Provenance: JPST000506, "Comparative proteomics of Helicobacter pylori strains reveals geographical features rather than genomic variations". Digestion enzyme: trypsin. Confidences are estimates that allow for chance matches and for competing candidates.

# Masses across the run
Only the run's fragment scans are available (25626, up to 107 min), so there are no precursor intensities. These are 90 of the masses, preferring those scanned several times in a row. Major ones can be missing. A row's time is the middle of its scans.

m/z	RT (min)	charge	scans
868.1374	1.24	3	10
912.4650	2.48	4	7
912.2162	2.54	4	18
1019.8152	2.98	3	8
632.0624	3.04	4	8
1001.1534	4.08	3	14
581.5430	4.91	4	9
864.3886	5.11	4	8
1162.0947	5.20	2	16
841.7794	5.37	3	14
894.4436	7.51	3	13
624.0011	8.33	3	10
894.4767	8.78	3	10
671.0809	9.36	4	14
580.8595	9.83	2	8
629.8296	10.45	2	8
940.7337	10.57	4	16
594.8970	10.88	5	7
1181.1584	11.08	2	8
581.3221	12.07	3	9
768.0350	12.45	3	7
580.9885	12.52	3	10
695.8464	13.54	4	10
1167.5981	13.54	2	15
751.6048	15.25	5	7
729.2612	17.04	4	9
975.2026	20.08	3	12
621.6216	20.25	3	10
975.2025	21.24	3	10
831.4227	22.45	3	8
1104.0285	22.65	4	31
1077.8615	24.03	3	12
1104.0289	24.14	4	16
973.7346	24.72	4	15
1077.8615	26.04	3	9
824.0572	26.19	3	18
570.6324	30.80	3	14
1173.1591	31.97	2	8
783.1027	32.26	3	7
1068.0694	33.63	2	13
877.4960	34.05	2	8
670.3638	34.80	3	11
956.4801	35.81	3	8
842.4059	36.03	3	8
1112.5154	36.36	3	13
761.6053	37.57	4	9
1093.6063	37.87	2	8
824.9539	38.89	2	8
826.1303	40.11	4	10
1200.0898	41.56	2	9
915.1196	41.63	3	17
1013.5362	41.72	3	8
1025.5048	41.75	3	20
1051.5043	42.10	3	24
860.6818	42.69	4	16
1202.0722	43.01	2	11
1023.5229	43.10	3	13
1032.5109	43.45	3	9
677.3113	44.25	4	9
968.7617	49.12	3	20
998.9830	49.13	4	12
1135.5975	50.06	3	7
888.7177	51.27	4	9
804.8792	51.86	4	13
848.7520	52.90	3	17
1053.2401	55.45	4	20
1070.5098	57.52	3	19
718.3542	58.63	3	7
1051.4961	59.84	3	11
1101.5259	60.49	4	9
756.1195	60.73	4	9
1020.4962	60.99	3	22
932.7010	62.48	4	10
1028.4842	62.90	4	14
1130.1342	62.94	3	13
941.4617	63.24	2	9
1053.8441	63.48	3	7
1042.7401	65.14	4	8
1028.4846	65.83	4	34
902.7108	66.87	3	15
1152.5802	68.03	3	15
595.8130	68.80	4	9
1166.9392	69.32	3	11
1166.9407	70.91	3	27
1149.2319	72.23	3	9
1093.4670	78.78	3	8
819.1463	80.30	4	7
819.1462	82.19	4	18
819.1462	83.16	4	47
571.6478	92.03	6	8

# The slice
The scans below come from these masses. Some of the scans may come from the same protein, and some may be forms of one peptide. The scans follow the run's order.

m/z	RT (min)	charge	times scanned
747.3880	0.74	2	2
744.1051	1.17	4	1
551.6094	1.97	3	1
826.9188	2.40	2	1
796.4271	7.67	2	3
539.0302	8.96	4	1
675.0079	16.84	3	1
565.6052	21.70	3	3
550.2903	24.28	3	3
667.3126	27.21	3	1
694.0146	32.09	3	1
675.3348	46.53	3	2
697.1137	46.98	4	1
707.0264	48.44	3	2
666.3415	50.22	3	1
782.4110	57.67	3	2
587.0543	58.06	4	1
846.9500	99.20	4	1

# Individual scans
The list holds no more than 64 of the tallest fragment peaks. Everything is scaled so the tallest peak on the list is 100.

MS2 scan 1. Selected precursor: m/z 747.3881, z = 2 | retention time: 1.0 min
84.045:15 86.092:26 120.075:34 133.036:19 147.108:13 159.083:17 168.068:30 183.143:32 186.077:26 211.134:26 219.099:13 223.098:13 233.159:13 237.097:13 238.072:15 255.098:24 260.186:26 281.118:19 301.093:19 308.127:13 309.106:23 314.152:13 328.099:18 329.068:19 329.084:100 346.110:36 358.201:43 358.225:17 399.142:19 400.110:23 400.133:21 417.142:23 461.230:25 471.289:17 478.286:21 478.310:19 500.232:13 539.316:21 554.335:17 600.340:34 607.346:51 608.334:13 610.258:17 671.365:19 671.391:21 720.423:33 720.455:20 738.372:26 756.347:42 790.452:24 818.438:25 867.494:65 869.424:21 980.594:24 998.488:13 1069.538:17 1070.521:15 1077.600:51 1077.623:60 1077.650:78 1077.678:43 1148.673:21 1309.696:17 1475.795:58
Candidate: QGC(cam)APLFLEAFIK [secure]
Protein: SAM-dependent methyltransferase (NCTC13094_01126, A0A377RVJ2)
Ions assigned: 867.494 [y_7], 1077.623 [y_9], 607.346 [y_5], 756.347 [b_7-H2O], 600.340 [int. PLFLE], 720.423 [y_6], 980.594 [y_8], 1148.673 [y_10], 539.316 [y_9++], 869.424 [b_8-H2O], 400.133 [b_4-NH3], 399.142 [b_4-H2O], 478.310 [y_4], 610.258 [b_6-NH3], 84.045 [E-H2O immonium], 998.488 [b_9-H2O]

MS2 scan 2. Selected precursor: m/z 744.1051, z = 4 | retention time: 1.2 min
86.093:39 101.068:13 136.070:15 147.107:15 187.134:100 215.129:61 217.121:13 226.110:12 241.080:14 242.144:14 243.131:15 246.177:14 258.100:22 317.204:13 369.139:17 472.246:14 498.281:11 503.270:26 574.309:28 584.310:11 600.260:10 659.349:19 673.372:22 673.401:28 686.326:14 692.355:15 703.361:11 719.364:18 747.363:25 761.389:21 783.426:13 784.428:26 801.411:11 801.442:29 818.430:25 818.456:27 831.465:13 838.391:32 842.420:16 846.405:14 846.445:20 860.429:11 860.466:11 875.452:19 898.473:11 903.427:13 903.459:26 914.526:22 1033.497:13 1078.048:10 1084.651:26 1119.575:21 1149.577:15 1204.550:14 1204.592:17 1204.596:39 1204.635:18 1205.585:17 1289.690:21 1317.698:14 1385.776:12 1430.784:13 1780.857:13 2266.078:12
Candidate: no confident match
Part of the spectrum fits: RLGPC(cam)YVGPFGLLQVAADGIK (3+, m/z 744.40): 747.363 [b_6], 801.442 [y_8], 914.526 [y_9], 1204.592 [b_11], 1385.776 [y_14]

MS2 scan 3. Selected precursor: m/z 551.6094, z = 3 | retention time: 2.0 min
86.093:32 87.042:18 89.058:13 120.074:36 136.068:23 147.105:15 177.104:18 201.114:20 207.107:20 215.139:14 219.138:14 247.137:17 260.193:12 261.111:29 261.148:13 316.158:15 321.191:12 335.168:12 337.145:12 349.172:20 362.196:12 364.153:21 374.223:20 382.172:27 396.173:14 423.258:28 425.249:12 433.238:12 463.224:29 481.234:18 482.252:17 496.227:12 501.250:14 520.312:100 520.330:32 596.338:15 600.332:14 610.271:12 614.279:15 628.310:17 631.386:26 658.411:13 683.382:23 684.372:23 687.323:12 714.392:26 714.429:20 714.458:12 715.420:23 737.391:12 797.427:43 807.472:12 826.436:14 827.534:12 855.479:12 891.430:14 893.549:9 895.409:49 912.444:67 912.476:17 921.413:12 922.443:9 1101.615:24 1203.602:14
Candidate: VFSFFIDNYPYLK [secure]
Protein: DUF2393 domain-containing protein (AA973_01230, A0A1A9H746)
Ions assigned: 520.312 [y_4], 912.444 [y_7], 895.409 [y_7-NH3], 797.427 [y_6], 423.258 [y_3], 382.172 [int. FSF], 683.382 [y_5], 628.310 [b_5], 260.193 [y_2]

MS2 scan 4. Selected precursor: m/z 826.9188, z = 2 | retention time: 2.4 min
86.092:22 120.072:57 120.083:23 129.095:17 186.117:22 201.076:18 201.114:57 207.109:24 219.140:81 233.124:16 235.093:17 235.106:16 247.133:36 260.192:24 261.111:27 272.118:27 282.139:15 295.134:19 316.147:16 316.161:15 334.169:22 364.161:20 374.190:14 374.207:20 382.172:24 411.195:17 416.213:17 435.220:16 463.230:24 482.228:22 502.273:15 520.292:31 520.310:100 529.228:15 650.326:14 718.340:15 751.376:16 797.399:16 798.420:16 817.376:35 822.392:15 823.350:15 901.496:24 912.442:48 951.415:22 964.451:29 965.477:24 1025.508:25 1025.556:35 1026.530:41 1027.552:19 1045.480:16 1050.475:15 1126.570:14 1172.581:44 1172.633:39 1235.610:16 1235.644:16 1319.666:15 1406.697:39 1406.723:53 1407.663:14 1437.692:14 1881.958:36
Same neutral mass as scan 3, at another charge and at about the same time. Recurring here: that scan's y_2, y_4 and y_7.
Candidate: VFSFFIDNYPYLK [secure]
Protein: DUF2393 domain-containing protein (AA973_01230, A0A1A9H746)
Ions assigned: 520.310 [y_4], 912.442 [y_7], 1172.581 [y_9], 1406.697 [y_11], 1025.508 [y_8], 260.192 [y_2], 463.230 [b_4-H2O], 382.172 [int. FSF], 120.083 [F immonium], 334.169 [b_3], 364.161 [int. FSF-H2O], 374.207 [int. PYL], 316.161 [b_3-H2O], 1319.666 [y_10]

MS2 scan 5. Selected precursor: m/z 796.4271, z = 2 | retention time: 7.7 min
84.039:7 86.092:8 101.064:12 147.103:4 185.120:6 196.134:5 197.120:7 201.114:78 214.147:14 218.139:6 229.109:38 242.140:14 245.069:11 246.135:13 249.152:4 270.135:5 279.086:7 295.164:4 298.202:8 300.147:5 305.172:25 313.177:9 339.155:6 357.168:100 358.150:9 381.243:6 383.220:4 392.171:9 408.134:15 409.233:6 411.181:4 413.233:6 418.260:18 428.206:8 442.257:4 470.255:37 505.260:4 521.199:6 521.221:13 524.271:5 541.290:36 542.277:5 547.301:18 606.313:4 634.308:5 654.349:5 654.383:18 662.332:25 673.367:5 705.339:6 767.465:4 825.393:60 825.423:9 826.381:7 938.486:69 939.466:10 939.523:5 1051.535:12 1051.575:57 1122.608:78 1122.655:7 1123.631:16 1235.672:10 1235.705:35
Candidate: DIQIAILYDELSAK [secure]
Protein: DUF904 domain-containing protein (DD776_02260, A0A3N5C890)
Ions assigned: 1122.608 [y_10], 938.486 [y_8], 825.393 [y_7], 1051.575 [y_9], 470.255 [b_4], 541.290 [b_5], 1235.705 [y_11], 662.332 [y_6], 654.383 [b_6], 547.301 [y_5], 418.260 [y_4], 521.221 [int. LYDE], 673.367 [y_12-H2O++], 524.271 [b_5-NH3], 767.465 [b_7]

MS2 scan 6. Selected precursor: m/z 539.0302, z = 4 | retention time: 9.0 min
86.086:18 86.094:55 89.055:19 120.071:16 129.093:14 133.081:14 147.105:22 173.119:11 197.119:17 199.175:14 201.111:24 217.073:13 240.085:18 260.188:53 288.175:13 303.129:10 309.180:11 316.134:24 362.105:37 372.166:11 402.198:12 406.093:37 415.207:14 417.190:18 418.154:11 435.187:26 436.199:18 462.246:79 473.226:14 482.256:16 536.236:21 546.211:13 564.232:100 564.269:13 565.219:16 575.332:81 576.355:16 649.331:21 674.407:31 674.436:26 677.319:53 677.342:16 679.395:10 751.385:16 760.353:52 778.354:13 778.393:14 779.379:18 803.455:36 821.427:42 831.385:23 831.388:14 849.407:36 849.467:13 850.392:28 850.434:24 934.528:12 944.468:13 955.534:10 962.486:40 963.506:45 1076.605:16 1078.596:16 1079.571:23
Candidate: RYDELTALLSSTEVISDIK [probable]
Protein: Peptide chain release factor 1 (prfA, A0A4Y4X1K8)
Ions assigned: 564.232 [b_4], 575.332 [y_5], 462.246 [y_4], 86.094 [L/I immonium], 677.319 [b_5], 760.353 [b_6-H2O], 962.486 [b_8], 803.455 [y_7], 849.407 [b_7], 674.407 [y_6], 417.190 [b_3-H2O], 473.226 [b_8-NH3++], 831.388 [b_7-H2O], 288.175 [y_5++], 778.354 [b_6], 944.468 [b_8-H2O], 679.395 [y_13-H2O++]

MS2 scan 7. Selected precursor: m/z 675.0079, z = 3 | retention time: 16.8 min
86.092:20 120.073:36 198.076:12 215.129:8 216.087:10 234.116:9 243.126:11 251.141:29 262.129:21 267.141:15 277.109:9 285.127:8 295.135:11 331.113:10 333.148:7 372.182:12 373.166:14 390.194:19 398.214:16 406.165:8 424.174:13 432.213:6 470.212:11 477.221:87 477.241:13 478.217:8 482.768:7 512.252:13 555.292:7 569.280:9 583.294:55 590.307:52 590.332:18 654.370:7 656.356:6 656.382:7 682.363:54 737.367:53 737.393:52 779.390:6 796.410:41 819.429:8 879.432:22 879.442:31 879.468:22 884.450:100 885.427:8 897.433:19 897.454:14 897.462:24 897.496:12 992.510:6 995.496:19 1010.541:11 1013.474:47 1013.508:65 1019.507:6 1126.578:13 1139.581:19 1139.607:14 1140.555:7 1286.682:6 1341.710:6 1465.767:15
Candidate: IHFNAVNTLEFFLSQDK [secure]
Protein: Glucose-6-phosphate 1-dehydrogenase (zwf, Q9ZKB2)
Ions assigned: 884.450 [y_7], 477.221 [y_4], 1013.508 [y_8], 583.294 [b_5], 682.363 [b_6], 737.393 [y_6], 590.307 [y_5], 796.410 [b_7], 879.442 [b_8-H2O], 1139.581 [b_10], 390.194 [y_3], 995.496 [y_8-H2O], 398.214 [b_3], 373.166 [y_3-NH3], 897.454 [b_8], 512.252 [b_4], 1126.578 [y_9], 372.182 [y_3-H2O], 1010.541 [b_9], 470.212 [int. HFNA], 654.370 [a_6], 779.390 [b_7-NH3]

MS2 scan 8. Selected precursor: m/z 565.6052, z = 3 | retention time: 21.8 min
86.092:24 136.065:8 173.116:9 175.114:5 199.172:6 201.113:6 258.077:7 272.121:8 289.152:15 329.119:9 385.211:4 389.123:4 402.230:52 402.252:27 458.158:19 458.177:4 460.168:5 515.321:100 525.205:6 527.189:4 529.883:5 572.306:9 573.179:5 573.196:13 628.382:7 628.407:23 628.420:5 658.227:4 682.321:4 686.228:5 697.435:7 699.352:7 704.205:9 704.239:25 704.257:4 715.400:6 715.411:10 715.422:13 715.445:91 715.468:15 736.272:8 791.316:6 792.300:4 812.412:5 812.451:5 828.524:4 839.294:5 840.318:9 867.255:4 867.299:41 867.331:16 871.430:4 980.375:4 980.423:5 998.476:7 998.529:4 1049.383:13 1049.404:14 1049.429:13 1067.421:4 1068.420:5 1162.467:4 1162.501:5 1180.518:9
Candidate: unknown

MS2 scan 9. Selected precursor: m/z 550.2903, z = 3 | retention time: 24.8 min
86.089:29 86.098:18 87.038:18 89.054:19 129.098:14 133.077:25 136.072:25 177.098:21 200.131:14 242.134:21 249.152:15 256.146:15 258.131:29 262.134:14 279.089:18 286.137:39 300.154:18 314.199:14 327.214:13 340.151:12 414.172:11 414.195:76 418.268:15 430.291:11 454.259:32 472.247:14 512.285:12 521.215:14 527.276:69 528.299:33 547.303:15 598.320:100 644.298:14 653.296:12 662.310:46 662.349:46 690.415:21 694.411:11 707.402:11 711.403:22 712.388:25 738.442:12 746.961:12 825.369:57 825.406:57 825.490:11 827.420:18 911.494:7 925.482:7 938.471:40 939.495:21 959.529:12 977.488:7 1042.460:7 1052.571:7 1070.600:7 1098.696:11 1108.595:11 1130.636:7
Against scan 5, this peptide measures about 57.01 Da heavier. Recurring here: that scan's y_4, y_5, y_7 and y_8. Moved by the same mass: that scan's b_4 to 527.276, b_6 to 711.403.
Candidate: (cam)-DIQIAILYDELSAK [favoured]
Protein: DUF904 domain-containing protein (DD776_02260, A0A3N5C890), if the peptide is right
Ions assigned: 598.320 [b_5], 414.195 [b_3], 527.276 [b_4], 825.406 [y_7], 938.471 [y_8], 286.137 [b_2], 136.072 [Y immonium], 711.403 [b_6], 86.098 [L/I immonium], 418.268 [y_4], 547.303 [y_5]

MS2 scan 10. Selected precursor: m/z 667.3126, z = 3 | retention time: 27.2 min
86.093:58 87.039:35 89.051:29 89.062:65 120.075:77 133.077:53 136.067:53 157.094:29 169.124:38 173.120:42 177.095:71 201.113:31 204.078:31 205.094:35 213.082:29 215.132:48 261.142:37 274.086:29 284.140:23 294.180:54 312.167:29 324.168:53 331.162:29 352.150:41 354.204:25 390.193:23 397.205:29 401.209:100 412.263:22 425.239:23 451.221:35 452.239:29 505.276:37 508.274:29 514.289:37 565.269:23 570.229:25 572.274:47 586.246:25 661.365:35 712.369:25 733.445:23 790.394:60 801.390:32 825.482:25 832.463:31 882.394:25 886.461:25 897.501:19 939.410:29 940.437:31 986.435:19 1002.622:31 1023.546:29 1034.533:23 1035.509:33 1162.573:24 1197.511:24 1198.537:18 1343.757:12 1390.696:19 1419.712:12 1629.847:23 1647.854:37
Candidate: SSDGDLSHQDPSLFIEPR [uncertain]
Protein: a variant or close relative of DNA methylase (175_ICEHptfs4c_09, A0A060CUN6), if the peptide is right
Ions assigned: 401.209 [y_3], 86.093 [L/I immonium], 514.289 [y_4], 661.365 [y_5], 201.113 [y_3++], 570.229 [b_11++]

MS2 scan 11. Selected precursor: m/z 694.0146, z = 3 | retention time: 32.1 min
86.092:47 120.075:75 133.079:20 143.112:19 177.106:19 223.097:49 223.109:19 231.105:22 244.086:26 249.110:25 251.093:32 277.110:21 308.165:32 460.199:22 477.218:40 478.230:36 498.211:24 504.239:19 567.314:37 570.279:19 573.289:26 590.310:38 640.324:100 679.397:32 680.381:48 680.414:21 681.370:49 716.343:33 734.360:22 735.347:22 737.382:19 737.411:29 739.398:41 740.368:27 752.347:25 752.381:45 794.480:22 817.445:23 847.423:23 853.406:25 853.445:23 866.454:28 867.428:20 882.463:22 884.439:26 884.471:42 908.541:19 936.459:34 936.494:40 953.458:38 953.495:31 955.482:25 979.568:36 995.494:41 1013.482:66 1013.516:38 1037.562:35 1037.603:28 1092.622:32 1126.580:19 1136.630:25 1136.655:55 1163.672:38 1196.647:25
Compared with scan 7, the neutral mass is about 57.02 Da heavier. Recurring here: scan 7's y_5, y_6, y_7 and y_9. Moved by the same mass: scan 7's b_5 to 640.324, b_6 to 739.398, b_7 to 853.445.
Candidate: (cam)-IHFNAVNTLEFFLSQDK [favoured] or IH(cam)FNAVNTLEFFLSQDK [outside chance]
The peaks do not settle the modification site.
Protein: Glucose-6-phosphate 1-dehydrogenase (zwf, Q9ZKB2)
Ions assigned (first sequence): 640.324 [b_5], 1013.482 [y_8], 739.398 [b_6], 995.494 [y_8-H2O], 590.310 [y_5], 936.459 [b_8-H2O], 866.454 [y_7-H2O], 884.439 [y_7], 573.289 [y_5-NH3], 955.482 [y_16++], 853.445 [b_7], 460.199 [y_4-NH3], 867.428 [y_7-NH3], 1126.580 [y_9], 737.382 [y_6]

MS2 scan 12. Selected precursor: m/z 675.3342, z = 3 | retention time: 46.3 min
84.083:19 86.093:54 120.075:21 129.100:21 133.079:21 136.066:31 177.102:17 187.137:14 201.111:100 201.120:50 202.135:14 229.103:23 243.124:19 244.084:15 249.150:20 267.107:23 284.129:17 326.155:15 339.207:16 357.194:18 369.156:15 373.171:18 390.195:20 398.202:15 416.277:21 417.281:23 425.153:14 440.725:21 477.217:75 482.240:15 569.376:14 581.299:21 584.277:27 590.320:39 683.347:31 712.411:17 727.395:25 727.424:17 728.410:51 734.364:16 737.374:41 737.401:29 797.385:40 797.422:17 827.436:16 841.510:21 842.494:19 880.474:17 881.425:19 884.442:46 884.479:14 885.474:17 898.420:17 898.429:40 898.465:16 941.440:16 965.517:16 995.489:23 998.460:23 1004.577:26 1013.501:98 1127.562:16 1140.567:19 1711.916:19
Compared with scan 7, the neutral mass is about 0.98 Da heavier. The peaks in common include that scan's y_3, y_4, y_5, y_7 and y_8. Moved by the same mass: scan 7's b_5 to 584.277, b_6 to 683.347, b_7 to 797.385, b_8 to 898.429, b_10 to 1140.567.
Candidate: IHFN(deam)AVNTLEFFLSQDK [probable]
Protein: Glucose-6-phosphate 1-dehydrogenase (zwf, Q9ZKB2)
Ions assigned: 1013.501 [y_8], 477.217 [y_4], 86.093 [L/I immonium], 884.442 [y_7], 737.374 [y_6], 898.429 [b_8], 797.385 [b_7], 590.320 [y_5], 683.347 [b_6], 584.277 [b_5], 995.489 [y_8-H2O], 129.100 [y_1-H2O], 390.195 [y_3], 881.425 [b_8-NH3], 1140.567 [b_10], 373.171 [y_3-NH3], 284.129 [b_5-NH3++]

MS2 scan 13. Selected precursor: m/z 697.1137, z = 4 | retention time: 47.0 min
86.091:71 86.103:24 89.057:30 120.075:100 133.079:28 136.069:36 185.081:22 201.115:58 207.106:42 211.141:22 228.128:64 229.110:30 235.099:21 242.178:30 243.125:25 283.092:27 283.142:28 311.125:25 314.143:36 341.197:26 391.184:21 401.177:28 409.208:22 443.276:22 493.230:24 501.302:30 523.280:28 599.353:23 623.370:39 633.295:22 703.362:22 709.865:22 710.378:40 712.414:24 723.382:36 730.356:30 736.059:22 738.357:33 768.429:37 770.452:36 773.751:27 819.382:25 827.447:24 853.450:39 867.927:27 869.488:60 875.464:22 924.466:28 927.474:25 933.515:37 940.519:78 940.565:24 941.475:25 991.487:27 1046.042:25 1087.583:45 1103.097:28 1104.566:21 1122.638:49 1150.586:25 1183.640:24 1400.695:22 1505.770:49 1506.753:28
Candidate: (cam)-NKPLIFYFSISPSFFATTAQHLAK [outside chance] or NK(cam)PLIFYFSISPSFFATTAQHLAK [outside chance]
The peaks do not settle the modification site.
Protein: a variant or close relative of Glucose-6-phosphate 1-dehydrogenase (zwf, Q9ZKB2), if the peptide is right
Ions assigned (first sequence): 940.519 [y_9], 869.488 [y_8], 1505.770 [y_14], 1087.583 [y_10], 853.450 [y_16++], 768.429 [y_7], 933.515 [b_7], 770.452 [b_6], 283.142 [b_2-NH3], 1150.586 [b_9-NH3], 709.865 [y_13++]

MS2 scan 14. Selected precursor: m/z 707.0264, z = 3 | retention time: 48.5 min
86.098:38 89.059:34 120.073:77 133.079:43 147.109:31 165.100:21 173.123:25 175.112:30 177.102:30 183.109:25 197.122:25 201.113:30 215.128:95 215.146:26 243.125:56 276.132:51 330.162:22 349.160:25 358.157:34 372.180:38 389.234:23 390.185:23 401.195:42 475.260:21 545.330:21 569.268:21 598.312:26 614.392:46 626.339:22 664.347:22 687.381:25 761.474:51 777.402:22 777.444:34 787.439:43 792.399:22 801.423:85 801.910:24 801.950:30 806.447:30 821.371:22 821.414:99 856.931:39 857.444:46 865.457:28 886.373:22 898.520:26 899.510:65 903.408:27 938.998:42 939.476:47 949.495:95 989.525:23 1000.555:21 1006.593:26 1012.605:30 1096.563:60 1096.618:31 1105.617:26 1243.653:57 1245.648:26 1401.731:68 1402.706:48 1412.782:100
Candidate: EIFQSISAFFKEEQIFR [secure]
Protein: Glucose-6-phosphate 1-dehydrogenase (zwf, Q9ZKB2)
Ions assigned: 821.414 [y_6], 949.495 [y_7], 801.423 [y_13++], 1401.731 [y_11], 1096.563 [y_8], 1243.653 [y_9], 938.998 [y_15++], 856.931 [y_14-NH3++], 86.098 [L/I immonium], 865.457 [y_14++], 792.399 [y_13-H2O++], 475.260 [y_7++]

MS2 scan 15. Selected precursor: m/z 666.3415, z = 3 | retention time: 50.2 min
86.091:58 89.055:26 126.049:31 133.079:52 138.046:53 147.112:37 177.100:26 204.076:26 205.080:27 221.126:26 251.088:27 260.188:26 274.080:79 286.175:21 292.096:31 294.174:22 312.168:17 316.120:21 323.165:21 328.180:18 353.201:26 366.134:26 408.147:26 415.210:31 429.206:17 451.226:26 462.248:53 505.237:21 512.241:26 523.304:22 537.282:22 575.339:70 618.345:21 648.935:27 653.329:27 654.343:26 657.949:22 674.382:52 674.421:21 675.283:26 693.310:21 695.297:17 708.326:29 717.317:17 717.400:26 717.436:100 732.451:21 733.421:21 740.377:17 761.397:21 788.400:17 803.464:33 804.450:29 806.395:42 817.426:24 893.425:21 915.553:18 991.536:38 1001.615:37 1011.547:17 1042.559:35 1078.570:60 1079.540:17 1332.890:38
Relative to scan 6, this peptide measures about 156.09 Da lighter. Shared peaks include that scan's y_4, y_5, y_6 and y_7. Shifted by that mass: scan 6's b_4 to 408.147 (b_3 here), b_7 to 693.310 (b_6 here), b_8 to 806.395 (b_7 here).
Candidate: YDELTALLSSTEVISDIK [secure]
Protein: Peptide chain release factor 1 (prfA, A0A4Y4X1K8)
Ions assigned: 575.339 [y_5], 1078.570 [y_10], 462.248 [y_4], 806.395 [b_7], 991.536 [y_9], 147.112 [y_1], 803.464 [y_7], 408.147 [b_3], 286.175 [int. LTA], 674.421 [y_6], 693.310 [b_6]

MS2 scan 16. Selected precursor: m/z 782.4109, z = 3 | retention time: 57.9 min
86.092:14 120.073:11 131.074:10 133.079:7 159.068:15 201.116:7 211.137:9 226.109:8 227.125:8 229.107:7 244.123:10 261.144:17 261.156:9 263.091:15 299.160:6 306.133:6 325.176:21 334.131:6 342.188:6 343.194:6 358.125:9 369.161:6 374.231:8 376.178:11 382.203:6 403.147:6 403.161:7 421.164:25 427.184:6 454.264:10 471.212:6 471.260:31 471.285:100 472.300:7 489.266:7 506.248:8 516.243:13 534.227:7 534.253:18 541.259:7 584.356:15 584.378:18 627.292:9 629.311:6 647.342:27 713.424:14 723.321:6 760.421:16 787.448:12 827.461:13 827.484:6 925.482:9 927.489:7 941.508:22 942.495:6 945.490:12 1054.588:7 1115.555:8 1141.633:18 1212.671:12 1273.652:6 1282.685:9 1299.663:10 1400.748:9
Candidate: SAFDLIINATSASLNNELPLNK [secure]
Protein: Shikimate dehydrogenase (NADP(+)) (aroE, A0A1A9HC25)
Ions assigned: 471.285 [y_4], 471.260 [y_8++], 647.342 [b_6], 421.164 [b_4], 941.508 [y_8], 534.253 [b_5], 1141.633 [y_10], 584.378 [y_5], 760.421 [b_7], 713.424 [y_6], 827.461 [y_7], 516.243 [b_5-H2O], 945.490 [b_9], 1212.671 [y_11], 454.264 [y_4-NH3], 261.156 [y_2], 1400.748 [y_13], 1282.685 [y_12-NH3], 1115.555 [b_11-H2O], 403.161 [b_4-H2O], 927.489 [b_9-H2O], 1054.588 [y_9], 1273.652 [b_13-H2O]

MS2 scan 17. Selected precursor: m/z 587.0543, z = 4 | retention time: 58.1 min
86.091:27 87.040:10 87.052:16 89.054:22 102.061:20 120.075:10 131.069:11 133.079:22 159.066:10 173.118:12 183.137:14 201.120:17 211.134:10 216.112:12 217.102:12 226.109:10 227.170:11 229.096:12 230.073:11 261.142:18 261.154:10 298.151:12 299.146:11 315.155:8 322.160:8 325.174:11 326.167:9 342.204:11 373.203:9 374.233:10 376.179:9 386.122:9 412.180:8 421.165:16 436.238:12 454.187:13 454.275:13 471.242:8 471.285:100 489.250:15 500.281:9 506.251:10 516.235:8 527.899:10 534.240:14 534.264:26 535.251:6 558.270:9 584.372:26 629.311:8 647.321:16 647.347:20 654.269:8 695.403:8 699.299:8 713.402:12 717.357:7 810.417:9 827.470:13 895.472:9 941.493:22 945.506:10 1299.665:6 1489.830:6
The same neutral mass as scan 16, at another charge and at about the same time. Recurring here: that scan's b_5, b_6, b_9, y_2, y_4, y_5, y_7 and y_8.
Candidate: SAFDLIINATSASLNNELPLNK [secure]
Protein: Shikimate dehydrogenase (NADP(+)) (aroE, A0A1A9HC25)
Ions assigned: 471.285 [y_4], 534.264 [b_5], 584.372 [y_5], 941.493 [y_8], 647.347 [b_6], 421.165 [b_4], 454.275 [y_4-NH3], 827.470 [y_7], 713.402 [y_6], 374.233 [y_3], 261.154 [y_2], 945.506 [b_9], 810.417 [y_7-NH3], 516.235 [b_5-H2O], 695.403 [y_6-H2O], 1299.665 [y_12]

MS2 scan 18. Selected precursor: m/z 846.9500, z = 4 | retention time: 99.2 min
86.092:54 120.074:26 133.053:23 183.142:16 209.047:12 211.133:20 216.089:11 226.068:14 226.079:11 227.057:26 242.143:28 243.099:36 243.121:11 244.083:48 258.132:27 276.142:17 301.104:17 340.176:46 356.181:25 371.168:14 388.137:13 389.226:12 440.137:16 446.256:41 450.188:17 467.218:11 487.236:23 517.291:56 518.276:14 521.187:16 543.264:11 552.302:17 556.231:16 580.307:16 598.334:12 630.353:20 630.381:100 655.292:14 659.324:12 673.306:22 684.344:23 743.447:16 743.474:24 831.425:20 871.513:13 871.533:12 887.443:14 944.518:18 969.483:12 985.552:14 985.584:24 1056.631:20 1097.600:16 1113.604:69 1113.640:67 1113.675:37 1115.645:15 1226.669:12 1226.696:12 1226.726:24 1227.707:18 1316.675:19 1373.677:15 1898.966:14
Candidate: unidentified

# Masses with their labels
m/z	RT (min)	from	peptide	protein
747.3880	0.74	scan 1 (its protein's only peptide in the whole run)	QGC(cam)APLFLEAFIK	SAM-dependent methyltransferase (A0A377RVJ2) (rests on one peptide)
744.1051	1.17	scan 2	unassigned	-
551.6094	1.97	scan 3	VFSFFIDNYPYLK	DUF2393 domain-containing protein (A0A1A9H746)
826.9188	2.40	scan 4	VFSFFIDNYPYLK	DUF2393 domain-containing protein (A0A1A9H746)
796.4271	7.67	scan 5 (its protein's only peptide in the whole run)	DIQIAILYDELSAK	DUF904 domain-containing protein (A0A3N5C890) (rests on one peptide)
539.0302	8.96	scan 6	RYDELTALLSSTEVISDIK	prfA
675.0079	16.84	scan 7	IHFNAVNTLEFFLSQDK	zwf
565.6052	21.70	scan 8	unassigned	-
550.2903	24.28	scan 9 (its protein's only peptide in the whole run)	(cam)-DIQIAILYDELSAK (uncertain)	DUF904 domain-containing protein (A0A3N5C890), if the peptide is right (rests on one peptide)
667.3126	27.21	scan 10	SSDGDLSHQDPSLFIEPR (only a guess)	a variant or close relative of DNA methylase (A0A060CUN6), if the peptide is right
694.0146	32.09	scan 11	(cam)-IHFNAVNTLEFFLSQDK (site uncertain)	zwf
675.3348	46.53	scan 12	IHFN(deam)AVNTLEFFLSQDK	zwf
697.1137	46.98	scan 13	(cam)-NKPLIFYFSISPSFFATTAQHLAK (only a guess)	a variant or close relative of zwf, if the peptide is right
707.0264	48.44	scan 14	EIFQSISAFFKEEQIFR	zwf
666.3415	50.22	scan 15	YDELTALLSSTEVISDIK	prfA
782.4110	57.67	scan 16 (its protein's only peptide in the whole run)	SAFDLIINATSASLNNELPLNK	aroE (rests on one peptide)
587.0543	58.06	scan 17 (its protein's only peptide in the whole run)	SAFDLIINATSASLNNELPLNK	aroE (rests on one peptide)
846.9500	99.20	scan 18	unassigned	-

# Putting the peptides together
- Scans 6 and 15: 2 peptides of Peptide chain release factor 1 (prfA, A0A4Y4X1K8). These scans cover residues 14-32 of its 352 residues.
- Scans 7, 11, 12 and 14: 2 peptides of Glucose-6-phosphate 1-dehydrogenase (zwf, Q9ZKB2). These scans cover residues 146-162 and 322-338 of its 425 residues. Scan 13 may belong here too.